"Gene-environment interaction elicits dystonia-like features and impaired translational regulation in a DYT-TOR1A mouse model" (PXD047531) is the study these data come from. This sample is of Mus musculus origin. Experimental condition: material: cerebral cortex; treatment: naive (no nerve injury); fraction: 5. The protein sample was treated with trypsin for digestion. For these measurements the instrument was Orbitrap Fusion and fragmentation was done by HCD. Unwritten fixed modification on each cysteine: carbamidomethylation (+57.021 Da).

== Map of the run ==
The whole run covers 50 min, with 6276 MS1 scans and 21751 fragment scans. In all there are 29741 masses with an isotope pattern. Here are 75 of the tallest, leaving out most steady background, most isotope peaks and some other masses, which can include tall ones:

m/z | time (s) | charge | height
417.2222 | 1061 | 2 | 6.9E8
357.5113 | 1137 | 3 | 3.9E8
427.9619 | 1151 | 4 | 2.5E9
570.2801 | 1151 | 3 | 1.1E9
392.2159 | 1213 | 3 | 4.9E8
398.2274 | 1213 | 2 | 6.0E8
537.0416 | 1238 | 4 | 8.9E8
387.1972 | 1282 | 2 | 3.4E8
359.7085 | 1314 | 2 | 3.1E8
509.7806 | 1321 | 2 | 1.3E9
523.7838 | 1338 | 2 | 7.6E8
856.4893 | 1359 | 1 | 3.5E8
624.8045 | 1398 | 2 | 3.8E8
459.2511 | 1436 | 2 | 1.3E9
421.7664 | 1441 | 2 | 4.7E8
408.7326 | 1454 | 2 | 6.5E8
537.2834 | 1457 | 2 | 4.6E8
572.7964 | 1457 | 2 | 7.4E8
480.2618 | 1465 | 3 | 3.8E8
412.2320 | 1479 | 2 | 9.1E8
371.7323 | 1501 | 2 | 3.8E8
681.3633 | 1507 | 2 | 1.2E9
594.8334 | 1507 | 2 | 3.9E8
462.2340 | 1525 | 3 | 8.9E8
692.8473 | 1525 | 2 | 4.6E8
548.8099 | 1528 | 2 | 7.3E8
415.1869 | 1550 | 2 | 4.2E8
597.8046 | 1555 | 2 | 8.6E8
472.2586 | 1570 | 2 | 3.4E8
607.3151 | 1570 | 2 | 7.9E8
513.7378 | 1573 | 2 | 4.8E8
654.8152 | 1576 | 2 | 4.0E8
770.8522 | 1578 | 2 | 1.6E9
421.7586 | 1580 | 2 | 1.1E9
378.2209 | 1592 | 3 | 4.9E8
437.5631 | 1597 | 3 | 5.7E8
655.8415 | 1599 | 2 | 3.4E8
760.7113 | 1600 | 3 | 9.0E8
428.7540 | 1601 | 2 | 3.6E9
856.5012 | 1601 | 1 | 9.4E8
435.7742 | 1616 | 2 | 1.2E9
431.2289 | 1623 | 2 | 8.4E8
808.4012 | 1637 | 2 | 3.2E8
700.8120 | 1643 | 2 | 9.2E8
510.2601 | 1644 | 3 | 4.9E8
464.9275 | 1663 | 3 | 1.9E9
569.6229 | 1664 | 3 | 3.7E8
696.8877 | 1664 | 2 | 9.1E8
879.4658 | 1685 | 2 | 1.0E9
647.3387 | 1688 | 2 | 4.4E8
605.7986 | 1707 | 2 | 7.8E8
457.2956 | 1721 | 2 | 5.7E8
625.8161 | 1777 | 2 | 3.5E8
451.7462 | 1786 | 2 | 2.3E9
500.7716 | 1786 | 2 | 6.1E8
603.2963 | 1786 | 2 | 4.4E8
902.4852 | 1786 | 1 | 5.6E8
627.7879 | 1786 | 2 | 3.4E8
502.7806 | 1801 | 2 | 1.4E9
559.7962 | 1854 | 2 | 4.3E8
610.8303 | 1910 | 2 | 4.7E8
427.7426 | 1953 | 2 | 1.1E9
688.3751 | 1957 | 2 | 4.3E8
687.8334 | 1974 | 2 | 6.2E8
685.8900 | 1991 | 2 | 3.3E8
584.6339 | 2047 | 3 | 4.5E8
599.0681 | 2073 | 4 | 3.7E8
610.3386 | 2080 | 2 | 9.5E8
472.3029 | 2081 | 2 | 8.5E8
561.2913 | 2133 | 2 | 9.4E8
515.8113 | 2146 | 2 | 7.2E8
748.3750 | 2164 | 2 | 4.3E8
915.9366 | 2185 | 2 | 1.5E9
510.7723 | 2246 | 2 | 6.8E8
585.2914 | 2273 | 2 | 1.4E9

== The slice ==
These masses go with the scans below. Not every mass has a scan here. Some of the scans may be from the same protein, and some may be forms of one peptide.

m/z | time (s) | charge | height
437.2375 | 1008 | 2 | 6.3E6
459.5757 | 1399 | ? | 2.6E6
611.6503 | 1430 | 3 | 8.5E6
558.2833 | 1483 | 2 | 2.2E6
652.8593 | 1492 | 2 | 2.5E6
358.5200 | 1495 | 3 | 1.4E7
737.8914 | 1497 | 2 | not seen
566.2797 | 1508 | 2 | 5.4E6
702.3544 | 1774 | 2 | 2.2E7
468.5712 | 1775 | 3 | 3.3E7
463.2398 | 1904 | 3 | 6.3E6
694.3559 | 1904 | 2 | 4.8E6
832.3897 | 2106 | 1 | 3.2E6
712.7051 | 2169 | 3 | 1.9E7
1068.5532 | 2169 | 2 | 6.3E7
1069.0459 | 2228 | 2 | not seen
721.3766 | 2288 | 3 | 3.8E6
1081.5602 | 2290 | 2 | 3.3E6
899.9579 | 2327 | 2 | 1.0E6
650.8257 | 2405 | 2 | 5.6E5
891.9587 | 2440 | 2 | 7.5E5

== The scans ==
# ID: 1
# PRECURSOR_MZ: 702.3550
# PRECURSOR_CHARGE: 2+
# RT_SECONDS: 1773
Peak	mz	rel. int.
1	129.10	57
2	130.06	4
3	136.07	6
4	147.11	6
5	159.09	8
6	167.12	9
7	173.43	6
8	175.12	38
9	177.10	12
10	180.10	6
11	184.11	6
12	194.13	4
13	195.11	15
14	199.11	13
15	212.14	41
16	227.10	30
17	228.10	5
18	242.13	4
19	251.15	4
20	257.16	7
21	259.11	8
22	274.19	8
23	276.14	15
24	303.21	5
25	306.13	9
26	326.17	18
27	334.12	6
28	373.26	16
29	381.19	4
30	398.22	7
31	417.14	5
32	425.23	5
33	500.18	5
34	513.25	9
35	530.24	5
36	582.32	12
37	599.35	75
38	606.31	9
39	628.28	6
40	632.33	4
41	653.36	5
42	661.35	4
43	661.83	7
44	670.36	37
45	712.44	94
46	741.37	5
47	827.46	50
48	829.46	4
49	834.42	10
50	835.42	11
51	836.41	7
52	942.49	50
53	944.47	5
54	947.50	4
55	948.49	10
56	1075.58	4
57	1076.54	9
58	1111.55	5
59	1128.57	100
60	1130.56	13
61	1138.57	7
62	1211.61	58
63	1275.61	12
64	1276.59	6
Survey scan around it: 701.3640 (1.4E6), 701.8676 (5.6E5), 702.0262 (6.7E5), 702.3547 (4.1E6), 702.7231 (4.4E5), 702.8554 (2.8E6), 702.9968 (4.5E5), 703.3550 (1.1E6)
Peptide: KM(ox)WDDLPEVVR, probability 99%
From: D-beta-hydroxybutyrate dehydrogenase, mitochondrial (Bdh1, Q80XN0)
Explained peaks: 159.09 -> W immonium, 175.12 -> y1, 199.11 -> PE-CO internal, 212.14 -> b2-CH4SO, 227.10 -> PE internal, 257.16 -> y2-NH3, 259.11 -> b2-NH3, 274.19 -> y2, 276.14 -> b2, 306.13 -> M(ox)W-CO internal, 326.17 -> DLP internal, 334.12 -> M(ox)W internal, 373.26 -> y3, 398.22 -> b3-CH4SO, 417.14 -> WDD internal, 513.25 -> b4-CH4SO, 582.32 -> y5-NH3, 599.35 -> y5, 670.36 -> precursor-CH4SO++, 712.44 -> y6, 827.46 -> y7, 942.49 -> y8, 1111.55 -> y9-NH3, 1128.57 -> y9, 1211.61 -> y10-CH4SO, 1275.61 -> y10

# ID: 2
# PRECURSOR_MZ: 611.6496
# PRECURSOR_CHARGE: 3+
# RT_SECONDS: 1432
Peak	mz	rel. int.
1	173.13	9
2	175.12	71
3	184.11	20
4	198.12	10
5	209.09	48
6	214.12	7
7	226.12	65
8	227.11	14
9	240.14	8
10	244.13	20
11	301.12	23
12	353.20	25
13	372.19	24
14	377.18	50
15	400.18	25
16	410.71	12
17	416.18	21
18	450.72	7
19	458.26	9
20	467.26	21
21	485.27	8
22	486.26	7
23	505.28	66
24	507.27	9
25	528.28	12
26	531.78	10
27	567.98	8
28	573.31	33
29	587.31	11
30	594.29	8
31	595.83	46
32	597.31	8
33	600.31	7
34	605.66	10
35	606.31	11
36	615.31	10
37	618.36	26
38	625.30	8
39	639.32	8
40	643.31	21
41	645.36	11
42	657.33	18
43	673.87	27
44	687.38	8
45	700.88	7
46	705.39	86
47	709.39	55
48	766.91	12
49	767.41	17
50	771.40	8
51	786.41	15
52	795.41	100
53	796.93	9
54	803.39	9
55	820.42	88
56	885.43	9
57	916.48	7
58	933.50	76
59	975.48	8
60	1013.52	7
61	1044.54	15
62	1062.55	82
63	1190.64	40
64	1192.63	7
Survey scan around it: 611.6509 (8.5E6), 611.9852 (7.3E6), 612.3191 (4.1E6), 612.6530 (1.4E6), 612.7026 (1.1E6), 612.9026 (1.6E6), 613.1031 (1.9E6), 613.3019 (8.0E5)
Peptide: DKGDAGVKELDSLKSDR, probability 99%
From: D-beta-hydroxybutyrate dehydrogenase, mitochondrial (Bdh1, Q80XN0)
Explained peaks: 175.12 -> y1, 226.12 -> b2-H2O, 227.11 -> b2-NH3, 244.13 -> b2, 301.12 -> GDAG internal, 353.20 -> y6++, 372.19 -> KGDA internal, 377.18 -> y3, 410.71 -> y7++, 416.18 -> b4, 450.72 -> b9++, 467.26 -> y8++, 505.28 -> y4, 507.27 -> b10++, 531.78 -> y9++, 573.31 -> y16+++, 587.31 -> y10-NH3++, 595.83 -> y10++, 605.66 -> precursor-H2O+++, 615.31 -> a7, 618.36 -> y5, 625.30 -> b7-H2O, 643.31 -> b7, 645.36 -> y11++, 673.87 -> y12++, 687.38 -> y6-H2O, 700.88 -> y13-NH3++, 705.39 -> y6, 709.39 -> y13++, 766.91 -> y14++, 767.41 -> y14++ iso1, 771.40 -> b8, 786.41 -> y15-H2O++, 795.41 -> y15++, 803.39 -> y7-NH3, 820.42 -> y7, 916.48 -> y8-NH3, 933.50 -> y8, 1013.52 -> b10, 1044.54 -> y9-H2O, 1062.55 -> y9, 1190.64 -> y10

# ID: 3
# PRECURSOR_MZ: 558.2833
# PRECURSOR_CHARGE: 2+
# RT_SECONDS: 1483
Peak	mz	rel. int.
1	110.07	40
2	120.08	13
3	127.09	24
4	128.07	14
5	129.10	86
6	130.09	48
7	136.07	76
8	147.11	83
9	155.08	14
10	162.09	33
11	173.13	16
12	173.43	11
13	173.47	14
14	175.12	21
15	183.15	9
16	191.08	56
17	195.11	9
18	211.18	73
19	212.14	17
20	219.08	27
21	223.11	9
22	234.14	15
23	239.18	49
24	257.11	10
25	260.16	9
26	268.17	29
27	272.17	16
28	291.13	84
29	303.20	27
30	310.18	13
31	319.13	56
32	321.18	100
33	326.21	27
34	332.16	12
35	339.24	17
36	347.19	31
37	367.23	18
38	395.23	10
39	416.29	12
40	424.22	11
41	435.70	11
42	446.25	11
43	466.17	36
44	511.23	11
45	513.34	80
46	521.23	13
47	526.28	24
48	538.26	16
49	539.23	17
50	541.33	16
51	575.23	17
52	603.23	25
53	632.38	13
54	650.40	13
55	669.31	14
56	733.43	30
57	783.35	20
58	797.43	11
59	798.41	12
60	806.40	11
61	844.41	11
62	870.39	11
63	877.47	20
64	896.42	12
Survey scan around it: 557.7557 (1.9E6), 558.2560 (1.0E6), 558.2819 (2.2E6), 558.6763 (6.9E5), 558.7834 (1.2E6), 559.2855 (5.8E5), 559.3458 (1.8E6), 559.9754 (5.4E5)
Peptide: (+26)-YEM(ox)HPLGVK, probability 90%
From: D-beta-hydroxybutyrate dehydrogenase, mitochondrial (Bdh1, Q80XN0)
Explained peaks: 110.07 -> H immonium, 129.10 -> y1-H2O, 130.09 -> y1-NH3, 136.07 -> Y immonium, 147.11 -> y1, 162.09 -> a1, 268.17 -> PLG internal, 291.13 -> a2, 303.20 -> y3, 319.13 -> b2, 416.29 -> y4, 435.70 -> b7++, 466.17 -> b3, 513.34 -> y5, 526.28 -> precursor-CH4SO++, 539.23 -> b4-CH4SO, 575.23 -> a4, 603.23 -> b4, 650.40 -> y6, 733.43 -> y7-CH4SO, 797.43 -> y7, 870.39 -> b7

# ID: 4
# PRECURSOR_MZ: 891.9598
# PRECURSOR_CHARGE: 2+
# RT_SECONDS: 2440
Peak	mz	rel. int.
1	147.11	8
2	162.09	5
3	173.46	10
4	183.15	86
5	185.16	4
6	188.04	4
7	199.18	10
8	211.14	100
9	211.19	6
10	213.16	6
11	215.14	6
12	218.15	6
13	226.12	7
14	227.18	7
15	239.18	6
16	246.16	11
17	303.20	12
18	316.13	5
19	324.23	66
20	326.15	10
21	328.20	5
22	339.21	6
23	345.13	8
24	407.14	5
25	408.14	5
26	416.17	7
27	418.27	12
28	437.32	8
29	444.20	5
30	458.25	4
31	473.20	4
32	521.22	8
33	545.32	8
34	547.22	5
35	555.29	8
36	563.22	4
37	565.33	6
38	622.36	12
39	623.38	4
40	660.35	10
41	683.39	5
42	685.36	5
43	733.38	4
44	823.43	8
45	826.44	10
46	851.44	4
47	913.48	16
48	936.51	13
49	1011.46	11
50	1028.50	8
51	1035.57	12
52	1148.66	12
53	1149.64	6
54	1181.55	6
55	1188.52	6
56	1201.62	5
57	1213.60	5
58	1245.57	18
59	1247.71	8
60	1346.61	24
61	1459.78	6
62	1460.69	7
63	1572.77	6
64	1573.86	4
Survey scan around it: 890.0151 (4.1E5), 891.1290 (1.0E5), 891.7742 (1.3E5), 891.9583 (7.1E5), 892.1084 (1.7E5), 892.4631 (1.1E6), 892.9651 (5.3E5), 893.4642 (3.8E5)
Peptide: (+26)-AILITGCDSGFGFSLAK, probability 85%; or other, probability 15%
From: D-beta-hydroxybutyrate dehydrogenase, mitochondrial (Bdh1, Q80XN0)
Explained peaks: 147.11 -> y1, 183.15 -> a2, 199.18 -> IL-CO internal, 211.14 -> b2, 215.14 -> IT internal, 218.15 -> y2, 227.18 -> IL internal, 324.23 -> b3, 418.27 -> y4, 437.32 -> b4, 565.33 -> y5, 622.36 -> y6, 826.44 -> y8, 913.48 -> y9, 1011.46 -> y10-NH3, 1028.50 -> y10, 1188.52 -> y11, 1245.57 -> y12, 1346.61 -> y13, 1572.77 -> y15

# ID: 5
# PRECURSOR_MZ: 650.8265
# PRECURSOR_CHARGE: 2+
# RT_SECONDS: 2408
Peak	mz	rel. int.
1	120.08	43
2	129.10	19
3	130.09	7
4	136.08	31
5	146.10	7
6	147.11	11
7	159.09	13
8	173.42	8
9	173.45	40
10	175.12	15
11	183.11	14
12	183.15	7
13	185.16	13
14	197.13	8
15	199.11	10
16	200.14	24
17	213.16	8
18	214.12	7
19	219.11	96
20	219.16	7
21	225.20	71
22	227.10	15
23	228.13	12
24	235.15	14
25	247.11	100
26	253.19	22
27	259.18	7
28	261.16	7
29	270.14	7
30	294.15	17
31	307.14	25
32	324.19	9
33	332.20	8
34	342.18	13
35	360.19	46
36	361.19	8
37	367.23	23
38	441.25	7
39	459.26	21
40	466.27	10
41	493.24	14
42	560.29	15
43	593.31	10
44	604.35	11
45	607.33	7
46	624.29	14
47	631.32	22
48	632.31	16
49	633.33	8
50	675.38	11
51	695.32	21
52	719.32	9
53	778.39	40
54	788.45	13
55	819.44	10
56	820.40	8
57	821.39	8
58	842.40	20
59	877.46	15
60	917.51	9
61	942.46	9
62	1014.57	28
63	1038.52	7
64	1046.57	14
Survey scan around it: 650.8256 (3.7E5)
Peptide: (ac)-GFLVFAGCLM(ox)K, probability 85%; or other, probability 15%
From: D-beta-hydroxybutyrate dehydrogenase, mitochondrial (Bdh1, Q80XN0)
Explained peaks: 120.08 -> F immonium, 129.10 -> y1-H2O, 130.09 -> y1-NH3, 147.11 -> y1, 219.11 -> a2, 247.11 -> b2, 294.15 -> y2, 332.20 -> a3, 342.18 -> b3-H2O, 360.19 -> b3, 441.25 -> b4-H2O, 459.26 -> b4, 560.29 -> y5-CH4SO, 624.29 -> y5, 631.32 -> y6-CH4SO, 695.32 -> y6, 778.39 -> y7-CH4SO, 842.40 -> y7, 877.46 -> y8-CH4SO

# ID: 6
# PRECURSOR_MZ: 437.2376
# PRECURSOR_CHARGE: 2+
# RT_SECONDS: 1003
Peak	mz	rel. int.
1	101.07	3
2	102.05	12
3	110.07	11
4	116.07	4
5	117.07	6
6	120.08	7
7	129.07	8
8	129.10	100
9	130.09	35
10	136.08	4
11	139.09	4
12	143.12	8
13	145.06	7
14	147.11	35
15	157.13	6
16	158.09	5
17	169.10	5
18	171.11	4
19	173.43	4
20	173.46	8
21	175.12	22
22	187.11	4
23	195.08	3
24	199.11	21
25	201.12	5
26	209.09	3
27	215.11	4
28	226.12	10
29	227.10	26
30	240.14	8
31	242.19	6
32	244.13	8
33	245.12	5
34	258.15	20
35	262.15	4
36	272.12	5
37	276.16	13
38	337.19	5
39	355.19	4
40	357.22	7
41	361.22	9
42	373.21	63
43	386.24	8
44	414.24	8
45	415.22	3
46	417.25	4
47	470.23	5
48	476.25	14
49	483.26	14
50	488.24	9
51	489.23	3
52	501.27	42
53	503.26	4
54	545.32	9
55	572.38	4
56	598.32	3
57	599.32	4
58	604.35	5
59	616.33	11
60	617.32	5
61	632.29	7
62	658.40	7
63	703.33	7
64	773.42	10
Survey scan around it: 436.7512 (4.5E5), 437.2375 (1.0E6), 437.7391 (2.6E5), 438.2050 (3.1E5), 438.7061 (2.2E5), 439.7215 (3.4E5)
Peptide: SGLKDPEK, probability 99%
From: D-beta-hydroxybutyrate dehydrogenase, mitochondrial (Bdh1, Q80XN0)
Explained peaks: 102.05 -> E immonium, 117.07 -> a2, 129.10 -> y1-H2O, 130.09 -> y1-NH3, 145.06 -> b2, 147.11 -> y1, 240.14 -> b3-H2O, 258.15 -> b3, 276.16 -> y2, 357.22 -> LKD internal, 373.21 -> y3, 386.24 -> b4, 414.24 -> GLKD internal, 470.23 -> y4-H2O, 483.26 -> b5-H2O, 501.27 -> b5, 598.32 -> b6, 616.33 -> y5

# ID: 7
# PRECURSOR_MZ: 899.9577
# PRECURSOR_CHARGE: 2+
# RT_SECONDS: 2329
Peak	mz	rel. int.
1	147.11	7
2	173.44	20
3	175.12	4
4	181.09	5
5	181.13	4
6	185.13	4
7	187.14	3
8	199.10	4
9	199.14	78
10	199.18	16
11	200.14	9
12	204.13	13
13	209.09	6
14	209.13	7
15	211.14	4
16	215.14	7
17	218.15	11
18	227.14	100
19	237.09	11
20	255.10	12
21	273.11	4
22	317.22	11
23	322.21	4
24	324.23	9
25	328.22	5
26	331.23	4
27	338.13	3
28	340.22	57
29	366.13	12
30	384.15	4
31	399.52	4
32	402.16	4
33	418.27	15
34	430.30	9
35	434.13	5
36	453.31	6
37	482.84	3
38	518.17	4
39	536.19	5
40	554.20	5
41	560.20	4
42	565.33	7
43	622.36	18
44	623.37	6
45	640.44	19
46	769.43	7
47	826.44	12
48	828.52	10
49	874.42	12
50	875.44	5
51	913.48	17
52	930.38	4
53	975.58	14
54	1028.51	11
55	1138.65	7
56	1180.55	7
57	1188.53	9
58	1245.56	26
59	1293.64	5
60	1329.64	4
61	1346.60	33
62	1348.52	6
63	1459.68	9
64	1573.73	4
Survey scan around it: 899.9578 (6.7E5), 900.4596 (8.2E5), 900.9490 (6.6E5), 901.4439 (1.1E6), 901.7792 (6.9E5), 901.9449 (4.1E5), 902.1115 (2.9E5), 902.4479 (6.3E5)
Against scan 4, the neutral mass is about 16.00 Da heavier. The peaks in common include scan 4's y5, y6, y8, y9, y10, y11, y12 and y13. Shifted by that mass: that scan's b2 to 227.14, b3 to 340.22, b4 to 453.31.
Peptide: (ac)-AILITGCDSGFGFSLAK, probability 85%; or other, probability 15%
From: D-beta-hydroxybutyrate dehydrogenase, mitochondrial (Bdh1, Q80XN0)
Explained peaks: 147.11 -> y1, 185.13 -> LA internal, 187.14 -> IT-CO internal, 199.14 -> a2, 200.14 -> a2 iso1, 209.13 -> b2-H2O, 215.14 -> IT internal, 218.15 -> y2, 227.14 -> b2, 322.21 -> b3-H2O, 328.22 -> LIT internal, 331.23 -> y3, 340.22 -> b3, 418.27 -> y4, 453.31 -> b4, 565.33 -> y5, 622.36 -> y6, 769.43 -> y7, 826.44 -> y8, 913.48 -> y9, 1028.51 -> y10, 1188.53 -> y11, 1245.56 -> y12, 1346.60 -> y13, 1459.68 -> y14

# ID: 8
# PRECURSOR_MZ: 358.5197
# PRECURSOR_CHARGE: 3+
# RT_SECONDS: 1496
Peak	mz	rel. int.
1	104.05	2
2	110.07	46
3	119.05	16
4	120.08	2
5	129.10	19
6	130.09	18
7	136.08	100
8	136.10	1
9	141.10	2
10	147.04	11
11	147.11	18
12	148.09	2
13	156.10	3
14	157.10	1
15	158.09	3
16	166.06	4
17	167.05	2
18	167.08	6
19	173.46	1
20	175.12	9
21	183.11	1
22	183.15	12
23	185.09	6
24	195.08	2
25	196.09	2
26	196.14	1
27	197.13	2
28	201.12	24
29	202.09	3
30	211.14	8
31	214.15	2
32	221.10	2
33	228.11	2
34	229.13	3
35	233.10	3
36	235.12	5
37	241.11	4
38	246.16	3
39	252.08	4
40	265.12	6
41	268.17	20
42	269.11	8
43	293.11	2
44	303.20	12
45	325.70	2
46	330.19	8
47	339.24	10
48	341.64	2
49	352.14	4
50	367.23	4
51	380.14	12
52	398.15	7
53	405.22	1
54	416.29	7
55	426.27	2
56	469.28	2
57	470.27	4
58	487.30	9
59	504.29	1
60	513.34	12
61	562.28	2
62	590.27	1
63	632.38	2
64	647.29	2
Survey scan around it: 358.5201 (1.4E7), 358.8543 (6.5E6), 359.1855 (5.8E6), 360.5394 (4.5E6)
Against scan 3, this peptide measures about 42.01 Da lighter. Recurring here: that scan's y1, y3, y4 and y5.
Peptide: YEMHPLGVK, probability 99%
From: D-beta-hydroxybutyrate dehydrogenase, mitochondrial (Bdh1, Q80XN0)
Explained peaks: 104.05 -> M immonium, 110.07 -> H immonium, 129.10 -> y1-H2O, 130.09 -> y1-NH3, 136.08 -> Y immonium, 147.11 -> y1, 183.15 -> PL-CO internal, 211.14 -> PL internal, 235.12 -> HP internal, 241.11 -> MH-CO internal, 265.12 -> a2, 268.17 -> PLG internal, 269.11 -> MH internal, 293.11 -> b2, 303.20 -> y3, 325.70 -> y6++, 367.23 -> PLGV internal, 380.14 -> EMH-H2O internal, 398.15 -> EMH internal, 405.22 -> HPLG internal, 416.29 -> y4, 513.34 -> y5

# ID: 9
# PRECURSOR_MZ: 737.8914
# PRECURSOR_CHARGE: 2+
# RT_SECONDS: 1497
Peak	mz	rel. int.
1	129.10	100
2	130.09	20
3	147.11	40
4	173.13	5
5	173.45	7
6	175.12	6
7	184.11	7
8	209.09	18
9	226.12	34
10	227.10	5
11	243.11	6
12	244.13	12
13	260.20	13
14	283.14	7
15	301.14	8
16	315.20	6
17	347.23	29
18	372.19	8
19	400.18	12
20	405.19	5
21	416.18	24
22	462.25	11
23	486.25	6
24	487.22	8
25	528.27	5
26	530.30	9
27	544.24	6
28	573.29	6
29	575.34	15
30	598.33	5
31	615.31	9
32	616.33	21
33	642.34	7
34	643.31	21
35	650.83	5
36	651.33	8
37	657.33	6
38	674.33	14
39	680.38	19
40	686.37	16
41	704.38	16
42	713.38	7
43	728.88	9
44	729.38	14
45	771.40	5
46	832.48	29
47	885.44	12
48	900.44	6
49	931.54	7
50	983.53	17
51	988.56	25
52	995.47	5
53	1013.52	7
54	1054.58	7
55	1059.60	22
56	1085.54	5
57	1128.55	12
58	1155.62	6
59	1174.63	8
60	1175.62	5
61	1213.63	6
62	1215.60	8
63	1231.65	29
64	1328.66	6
Compared with scan 2, this peptide measures about 358.16 Da lighter. Recurring here: scan 2's b2, b4, b7, b8 and b10. Moved by the same mass: that scan's y4 to 147.11 (y1 here), y5 to 260.20 (y2 here), y6 to 347.23 (y3 here), y7 to 462.25 (y4 here), y8 to 575.34 (y5 here).
Peptide: DKGDAGVKELDSLK, probability 99%
From: D-beta-hydroxybutyrate dehydrogenase, mitochondrial (Bdh1, Q80XN0)
Explained peaks: 129.10 -> y1-H2O, 130.09 -> y1-NH3, 147.11 -> y1, 226.12 -> b2-H2O, 227.10 -> b2-NH3, 244.13 -> b2, 260.20 -> y2, 283.14 -> b3-H2O, 347.23 -> y3, 372.19 -> KGDA internal, 416.18 -> b4, 462.25 -> y4, 486.25 -> KELD internal, 487.22 -> b5, 530.30 -> y10++, 544.24 -> b6, 575.34 -> y5, 615.31 -> a7, 616.33 -> y12++, 643.31 -> b7, 680.38 -> y13++, 686.37 -> y6-H2O, 704.38 -> y6, 728.88 -> precursor-H2O++, 729.38 -> precursor-NH3++, 771.40 -> b8, 832.48 -> y7, 900.44 -> b9, 931.54 -> y8, 988.56 -> y9, 1013.52 -> b10, 1059.60 -> y10, 1128.55 -> b11, 1174.63 -> y11, 1213.63 -> y12-H2O, 1215.60 -> b12, 1231.65 -> y12, 1328.66 -> b13

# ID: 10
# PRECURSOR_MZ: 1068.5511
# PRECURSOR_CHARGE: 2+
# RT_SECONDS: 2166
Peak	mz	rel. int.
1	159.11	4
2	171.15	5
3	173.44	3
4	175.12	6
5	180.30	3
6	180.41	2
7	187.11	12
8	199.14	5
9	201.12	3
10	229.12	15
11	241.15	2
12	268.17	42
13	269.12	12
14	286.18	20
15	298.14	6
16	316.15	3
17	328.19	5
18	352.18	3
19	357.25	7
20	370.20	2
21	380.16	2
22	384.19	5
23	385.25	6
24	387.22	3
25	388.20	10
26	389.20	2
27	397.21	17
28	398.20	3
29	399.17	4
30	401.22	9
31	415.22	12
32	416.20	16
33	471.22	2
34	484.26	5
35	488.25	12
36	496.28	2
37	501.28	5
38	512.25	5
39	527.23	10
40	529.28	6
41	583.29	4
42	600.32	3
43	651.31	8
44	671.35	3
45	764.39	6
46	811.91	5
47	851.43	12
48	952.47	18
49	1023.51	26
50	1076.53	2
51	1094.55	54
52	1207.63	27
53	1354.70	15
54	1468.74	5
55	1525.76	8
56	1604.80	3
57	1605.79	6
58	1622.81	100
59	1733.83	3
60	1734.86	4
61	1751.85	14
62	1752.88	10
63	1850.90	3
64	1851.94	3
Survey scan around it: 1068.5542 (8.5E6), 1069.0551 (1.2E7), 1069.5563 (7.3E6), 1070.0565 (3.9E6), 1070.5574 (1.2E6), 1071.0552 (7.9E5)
Peptide: VSVVEPGNFIAATSLYSPER, probability 99%
From: D-beta-hydroxybutyrate dehydrogenase, mitochondrial (Bdh1, Q80XN0)
Explained peaks: 159.11 -> a2, 171.15 -> VV-CO internal, 175.12 -> y1, 187.11 -> b2, 199.14 -> VV internal, 201.12 -> SL internal, 229.12 -> VE internal, 268.17 -> b3-H2O, 269.12 -> PGN internal, 286.18 -> b3, 328.19 -> VVE internal, 357.25 -> a4, 384.19 -> y3-NH3, 385.25 -> b4, 401.22 -> y3, 415.22 -> SVVE internal, 416.20 -> PGNF internal, 471.22 -> y4-NH3, 488.25 -> y4, 496.28 -> b5-H2O, 529.28 -> PGNFI internal, 600.32 -> PGNFIA internal, 651.31 -> y5, 764.39 -> y6, 811.91 -> y15++, 851.43 -> y7, 952.47 -> y8, 1023.51 -> y9, 1076.53 -> y10-H2O, 1094.55 -> y10, 1207.63 -> y11, 1354.70 -> y12, 1468.74 -> y13, 1525.76 -> y14, 1604.80 -> y15-H2O, 1605.79 -> y15-NH3, 1622.81 -> y15, 1733.83 -> y16-H2O, 1751.85 -> y16

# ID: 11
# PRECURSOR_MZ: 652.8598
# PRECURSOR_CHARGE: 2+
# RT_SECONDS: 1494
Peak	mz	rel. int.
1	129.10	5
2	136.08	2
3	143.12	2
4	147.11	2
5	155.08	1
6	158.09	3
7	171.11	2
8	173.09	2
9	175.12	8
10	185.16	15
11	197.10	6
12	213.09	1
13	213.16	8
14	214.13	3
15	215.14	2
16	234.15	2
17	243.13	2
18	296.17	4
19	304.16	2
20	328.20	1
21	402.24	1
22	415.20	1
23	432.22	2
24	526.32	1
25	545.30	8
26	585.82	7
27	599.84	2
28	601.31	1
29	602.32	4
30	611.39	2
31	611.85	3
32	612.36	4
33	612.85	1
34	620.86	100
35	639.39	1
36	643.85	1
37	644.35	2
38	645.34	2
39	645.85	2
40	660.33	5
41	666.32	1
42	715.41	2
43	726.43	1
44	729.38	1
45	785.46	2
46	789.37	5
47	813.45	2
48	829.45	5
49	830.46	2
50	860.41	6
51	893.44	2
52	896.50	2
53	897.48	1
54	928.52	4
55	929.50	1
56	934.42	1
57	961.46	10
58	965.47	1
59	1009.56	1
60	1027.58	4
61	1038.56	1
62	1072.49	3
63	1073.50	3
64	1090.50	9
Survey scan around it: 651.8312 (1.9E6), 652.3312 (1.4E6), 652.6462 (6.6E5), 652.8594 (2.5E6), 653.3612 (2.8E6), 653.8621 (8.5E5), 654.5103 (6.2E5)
Peptide: GRVVNISSM(ox)LGR, probability 90%
From: D-beta-hydroxybutyrate dehydrogenase, mitochondrial (Bdh1, Q80XN0)
Explained peaks: 158.09 -> y1-NH3, 175.12 -> y1, 197.10 -> b2-NH3, 214.13 -> b2, 296.17 -> b3-NH3, 328.20 -> y3-NH3, 526.32 -> b5, 602.32 -> y6-CH4SO, 611.39 -> a6, 620.86 -> precursor-CH4SO++, 639.39 -> b6, 643.85 -> precursor-H2O++, 644.35 -> precursor-NH3++, 666.32 -> y6, 715.41 -> y7-CH4SO, 726.43 -> b7, 785.46 -> a8, 813.45 -> b8, 829.45 -> y8-CH4SO, 893.44 -> y8, 896.50 -> b9-CH4SO, 928.52 -> y9-CH4SO, 1027.58 -> y10-CH4SO

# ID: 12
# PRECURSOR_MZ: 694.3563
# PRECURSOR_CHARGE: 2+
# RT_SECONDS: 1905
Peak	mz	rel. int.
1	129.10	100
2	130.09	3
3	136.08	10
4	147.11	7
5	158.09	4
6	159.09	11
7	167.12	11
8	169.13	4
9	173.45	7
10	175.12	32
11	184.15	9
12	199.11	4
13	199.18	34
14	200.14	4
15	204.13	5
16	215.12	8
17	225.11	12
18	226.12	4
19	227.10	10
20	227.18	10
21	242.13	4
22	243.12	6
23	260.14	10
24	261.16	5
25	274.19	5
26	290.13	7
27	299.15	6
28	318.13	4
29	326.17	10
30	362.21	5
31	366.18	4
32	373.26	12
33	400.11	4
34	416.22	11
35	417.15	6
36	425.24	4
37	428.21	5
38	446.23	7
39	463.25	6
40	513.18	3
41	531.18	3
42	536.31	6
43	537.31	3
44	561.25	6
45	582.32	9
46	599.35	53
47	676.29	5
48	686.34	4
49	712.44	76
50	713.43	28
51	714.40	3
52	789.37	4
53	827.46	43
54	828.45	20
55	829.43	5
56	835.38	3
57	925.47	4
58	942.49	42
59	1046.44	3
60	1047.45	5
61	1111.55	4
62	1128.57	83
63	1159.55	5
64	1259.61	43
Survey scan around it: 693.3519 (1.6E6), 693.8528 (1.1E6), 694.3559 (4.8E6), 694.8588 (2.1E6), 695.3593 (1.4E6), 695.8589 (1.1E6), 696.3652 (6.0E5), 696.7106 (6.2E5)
Against scan 1, this peptide measures about 16.00 Da lighter. Shared peaks include scan 1's y1, y2, y3, y5, y6, y7, y8 and y9. Moved by the same mass: that scan's b2 to 260.14, y10 to 1259.61.
Peptide: KMWDDLPEVVR, probability 99%
From: D-beta-hydroxybutyrate dehydrogenase, mitochondrial (Bdh1, Q80XN0)
Explained peaks: 158.09 -> y1-NH3, 159.09 -> W immonium, 175.12 -> y1, 227.10 -> PE internal, 242.13 -> b2-H2O, 243.12 -> b2-NH3, 260.14 -> b2, 274.19 -> y2, 290.13 -> MW-CO internal, 318.13 -> MW internal, 326.17 -> DLP internal, 373.26 -> y3, 425.24 -> PEVV internal, 428.21 -> b3-H2O, 446.23 -> b3, 561.25 -> b4, 582.32 -> y5-NH3, 599.35 -> y5, 676.29 -> b5, 712.44 -> y6, 789.37 -> b6, 827.46 -> y7, 925.47 -> y8-NH3, 942.49 -> y8, 1111.55 -> y9-NH3, 1128.57 -> y9, 1259.61 -> y10

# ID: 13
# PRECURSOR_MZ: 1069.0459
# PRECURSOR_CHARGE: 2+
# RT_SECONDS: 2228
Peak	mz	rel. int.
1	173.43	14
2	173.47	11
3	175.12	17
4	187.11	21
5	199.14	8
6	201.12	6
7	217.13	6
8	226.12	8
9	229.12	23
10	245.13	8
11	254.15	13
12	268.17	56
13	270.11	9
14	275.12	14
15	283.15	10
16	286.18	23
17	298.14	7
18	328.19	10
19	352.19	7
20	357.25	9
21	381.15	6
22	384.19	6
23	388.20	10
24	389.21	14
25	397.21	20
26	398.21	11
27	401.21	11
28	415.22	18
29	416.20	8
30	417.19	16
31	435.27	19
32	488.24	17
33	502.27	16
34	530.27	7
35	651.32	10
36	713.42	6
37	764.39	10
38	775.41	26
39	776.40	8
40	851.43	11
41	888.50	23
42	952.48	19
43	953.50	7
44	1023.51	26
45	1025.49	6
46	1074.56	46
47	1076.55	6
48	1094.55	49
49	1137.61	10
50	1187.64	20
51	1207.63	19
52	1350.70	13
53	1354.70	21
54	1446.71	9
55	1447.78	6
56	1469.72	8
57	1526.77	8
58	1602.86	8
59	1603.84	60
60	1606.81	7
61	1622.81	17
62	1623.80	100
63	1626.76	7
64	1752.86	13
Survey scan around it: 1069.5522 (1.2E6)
Compared with scan 10, the neutral mass is about 0.99 Da heavier. The peaks in common include that scan's y4, y6, y7, y8, y9, y10, y11 and y12. Shifted by that mass: scan 10's y13 to 1469.72, y14 to 1526.77, y15 to 1623.80, y16 to 1752.86.
Peptide: VSVVEPGN(deam)FIAATSLYSPER, probability 99%
From: D-beta-hydroxybutyrate dehydrogenase, mitochondrial (Bdh1, Q80XN0)
Explained peaks: 175.12 -> y1, 187.11 -> b2, 199.14 -> VV internal, 201.12 -> SL internal, 229.12 -> VE internal, 268.17 -> b3-H2O, 270.11 -> PGN(deam) internal, 286.18 -> b3, 328.19 -> VVE internal, 384.19 -> y3-NH3, 401.21 -> y3, 415.22 -> SVVE internal, 488.24 -> y4, 764.39 -> y6, 851.43 -> y7, 952.48 -> y8, 1023.51 -> y9, 1076.55 -> y10-H2O, 1094.55 -> y10, 1207.63 -> y11, 1354.70 -> y12, 1469.72 -> y13, 1526.77 -> y14, 1623.80 -> y15, 1752.86 -> y16

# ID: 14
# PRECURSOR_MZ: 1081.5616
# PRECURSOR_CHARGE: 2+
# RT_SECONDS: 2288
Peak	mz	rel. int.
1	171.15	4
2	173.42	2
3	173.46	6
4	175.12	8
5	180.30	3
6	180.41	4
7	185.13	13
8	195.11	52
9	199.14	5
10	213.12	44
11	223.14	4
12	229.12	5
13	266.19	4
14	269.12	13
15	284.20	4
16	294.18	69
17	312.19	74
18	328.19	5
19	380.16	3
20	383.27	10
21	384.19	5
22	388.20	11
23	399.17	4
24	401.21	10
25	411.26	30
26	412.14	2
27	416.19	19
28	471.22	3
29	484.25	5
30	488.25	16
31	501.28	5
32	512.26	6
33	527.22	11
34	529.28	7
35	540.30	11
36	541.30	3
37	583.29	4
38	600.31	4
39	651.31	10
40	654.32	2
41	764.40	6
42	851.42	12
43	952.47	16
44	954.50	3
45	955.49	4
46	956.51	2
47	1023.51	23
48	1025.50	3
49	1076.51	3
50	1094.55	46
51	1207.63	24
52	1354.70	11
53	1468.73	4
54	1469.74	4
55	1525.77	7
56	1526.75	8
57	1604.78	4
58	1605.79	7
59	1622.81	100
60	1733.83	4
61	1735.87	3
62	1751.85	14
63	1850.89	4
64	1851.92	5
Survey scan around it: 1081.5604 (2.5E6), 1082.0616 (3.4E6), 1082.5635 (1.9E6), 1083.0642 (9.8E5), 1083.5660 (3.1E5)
Relative to scan 10, this peptide measures about 26.02 Da heavier. Shared peaks include that scan's y9, y10, y11, y12, y13, y14, y15 and y16. Moved by the same mass: that scan's b2 to 213.12, b3 to 312.19, b4 to 411.26.
Peptide: (+26)-VSVVEPGNFIAATSLYSPER, probability 90%
From: D-beta-hydroxybutyrate dehydrogenase, mitochondrial (Bdh1, Q80XN0)
Explained peaks: 171.15 -> VV-CO internal, 175.12 -> y1, 185.13 -> a2, 195.11 -> b2-H2O, 199.14 -> VV internal, 213.12 -> b2, 229.12 -> VE internal, 269.12 -> PGN internal, 284.20 -> a3, 294.18 -> b3-H2O, 312.19 -> b3, 328.19 -> VVE internal, 383.27 -> a4, 384.19 -> y3-NH3, 401.21 -> y3, 411.26 -> b4, 416.19 -> PGNF internal, 471.22 -> y4-NH3, 488.25 -> y4, 529.28 -> PGNFI internal, 540.30 -> b5, 600.31 -> PGNFIA internal, 651.31 -> y5, 764.40 -> y6, 851.42 -> y7, 952.47 -> y8, 955.49 -> b9, 1023.51 -> y9, 1094.55 -> y10, 1207.63 -> y11, 1354.70 -> y12, 1468.73 -> y13, 1469.74 -> y13 iso1, 1525.77 -> y14, 1605.79 -> y15-NH3, 1622.81 -> y15, 1733.83 -> y16-H2O, 1751.85 -> y16

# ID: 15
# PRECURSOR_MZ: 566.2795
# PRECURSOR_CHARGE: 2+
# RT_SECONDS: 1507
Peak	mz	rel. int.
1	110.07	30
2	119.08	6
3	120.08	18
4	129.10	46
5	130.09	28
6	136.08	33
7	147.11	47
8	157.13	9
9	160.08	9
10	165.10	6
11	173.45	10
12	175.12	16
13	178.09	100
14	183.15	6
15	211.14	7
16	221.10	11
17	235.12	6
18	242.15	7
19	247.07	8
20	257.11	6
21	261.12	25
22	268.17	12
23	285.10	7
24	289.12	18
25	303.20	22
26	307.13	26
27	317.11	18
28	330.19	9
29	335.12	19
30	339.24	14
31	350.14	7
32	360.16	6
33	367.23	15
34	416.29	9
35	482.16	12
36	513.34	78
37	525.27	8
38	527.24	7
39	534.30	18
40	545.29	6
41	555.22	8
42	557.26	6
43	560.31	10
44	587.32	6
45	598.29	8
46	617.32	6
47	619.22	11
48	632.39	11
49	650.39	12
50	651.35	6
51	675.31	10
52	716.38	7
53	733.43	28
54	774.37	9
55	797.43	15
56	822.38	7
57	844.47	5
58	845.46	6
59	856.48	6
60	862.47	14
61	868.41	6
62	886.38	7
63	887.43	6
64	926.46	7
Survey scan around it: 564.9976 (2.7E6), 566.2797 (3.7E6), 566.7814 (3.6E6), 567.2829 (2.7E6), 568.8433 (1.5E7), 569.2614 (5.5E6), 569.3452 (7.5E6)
Against scan 3, the neutral mass is about 15.99 Da heavier. Recurring here: that scan's y1, y4, y5, y6 and y7. Moved by the same mass: that scan's b2 to 335.12, b3 to 482.16, b4 to 619.22, b7 to 886.38.
Peptide: (ac)-YEM(ox)HPLGVK, probability 90%
From: D-beta-hydroxybutyrate dehydrogenase, mitochondrial (Bdh1, Q80XN0)
Explained peaks: 110.07 -> H immonium, 129.10 -> y1-H2O, 130.09 -> y1-NH3, 136.08 -> Y immonium, 147.11 -> y1, 178.09 -> a1, 183.15 -> PL-CO internal, 211.14 -> PL internal, 235.12 -> HP internal, 257.11 -> M(ox)H-CO internal, 268.17 -> PLG internal, 285.10 -> M(ox)H internal, 307.13 -> a2, 317.11 -> b2-H2O, 335.12 -> b2, 367.23 -> PLGV internal, 416.29 -> y4, 482.16 -> b3, 513.34 -> y5, 555.22 -> b4-CH4SO, 557.26 -> precursor-H2O++, 619.22 -> b4, 650.39 -> y6, 733.43 -> y7-CH4SO, 797.43 -> y7, 822.38 -> b7-CH4SO, 886.38 -> b7, 926.46 -> y8

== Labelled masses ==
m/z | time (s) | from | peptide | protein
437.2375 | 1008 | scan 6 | SGLKDPEK | Bdh1
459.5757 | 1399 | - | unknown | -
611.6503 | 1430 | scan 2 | DKGDAGVKELDSLKSDR | Bdh1
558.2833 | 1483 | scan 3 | (+26)-YEM(ox)HPLGVK | Bdh1
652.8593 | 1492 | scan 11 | GRVVNISSM(ox)LGR | Bdh1
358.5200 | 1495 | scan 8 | YEMHPLGVK | Bdh1
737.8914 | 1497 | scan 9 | DKGDAGVKELDSLK | Bdh1
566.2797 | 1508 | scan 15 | (ac)-YEM(ox)HPLGVK | Bdh1
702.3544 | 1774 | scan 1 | KM(ox)WDDLPEVVR | Bdh1
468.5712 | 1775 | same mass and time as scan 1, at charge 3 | KM(ox)WDDLPEVVR | Bdh1
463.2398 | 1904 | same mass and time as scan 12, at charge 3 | KMWDDLPEVVR | Bdh1
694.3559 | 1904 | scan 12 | KMWDDLPEVVR | Bdh1
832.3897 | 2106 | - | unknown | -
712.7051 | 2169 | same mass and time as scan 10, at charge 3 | VSVVEPGNFIAATSLYSPER | Bdh1
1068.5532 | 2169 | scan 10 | VSVVEPGNFIAATSLYSPER | Bdh1
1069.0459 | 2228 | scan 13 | VSVVEPGN(deam)FIAATSLYSPER | Bdh1
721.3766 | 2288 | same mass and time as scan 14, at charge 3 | (+26)-VSVVEPGNFIAATSLYSPER | Bdh1
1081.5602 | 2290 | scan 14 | (+26)-VSVVEPGNFIAATSLYSPER | Bdh1
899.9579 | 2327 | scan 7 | (ac)-AILITGCDSGFGFSLAK | Bdh1
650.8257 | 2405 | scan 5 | (ac)-GFLVFAGCLM(ox)K | Bdh1
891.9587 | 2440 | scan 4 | (+26)-AILITGCDSGFGFSLAK | Bdh1

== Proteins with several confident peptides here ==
- Scans 1, 2, 3, 4, 5, 6, 7, 8, 9, 10, 11, 12, 13, 14 and 15: 9 peptides of D-beta-hydroxybutyrate dehydrogenase, mitochondrial (Bdh1, Q80XN0). These scans cover residues 57-73, 79-106, 129-136, 188-199, 224-252 and 259-269 of its 343 residues.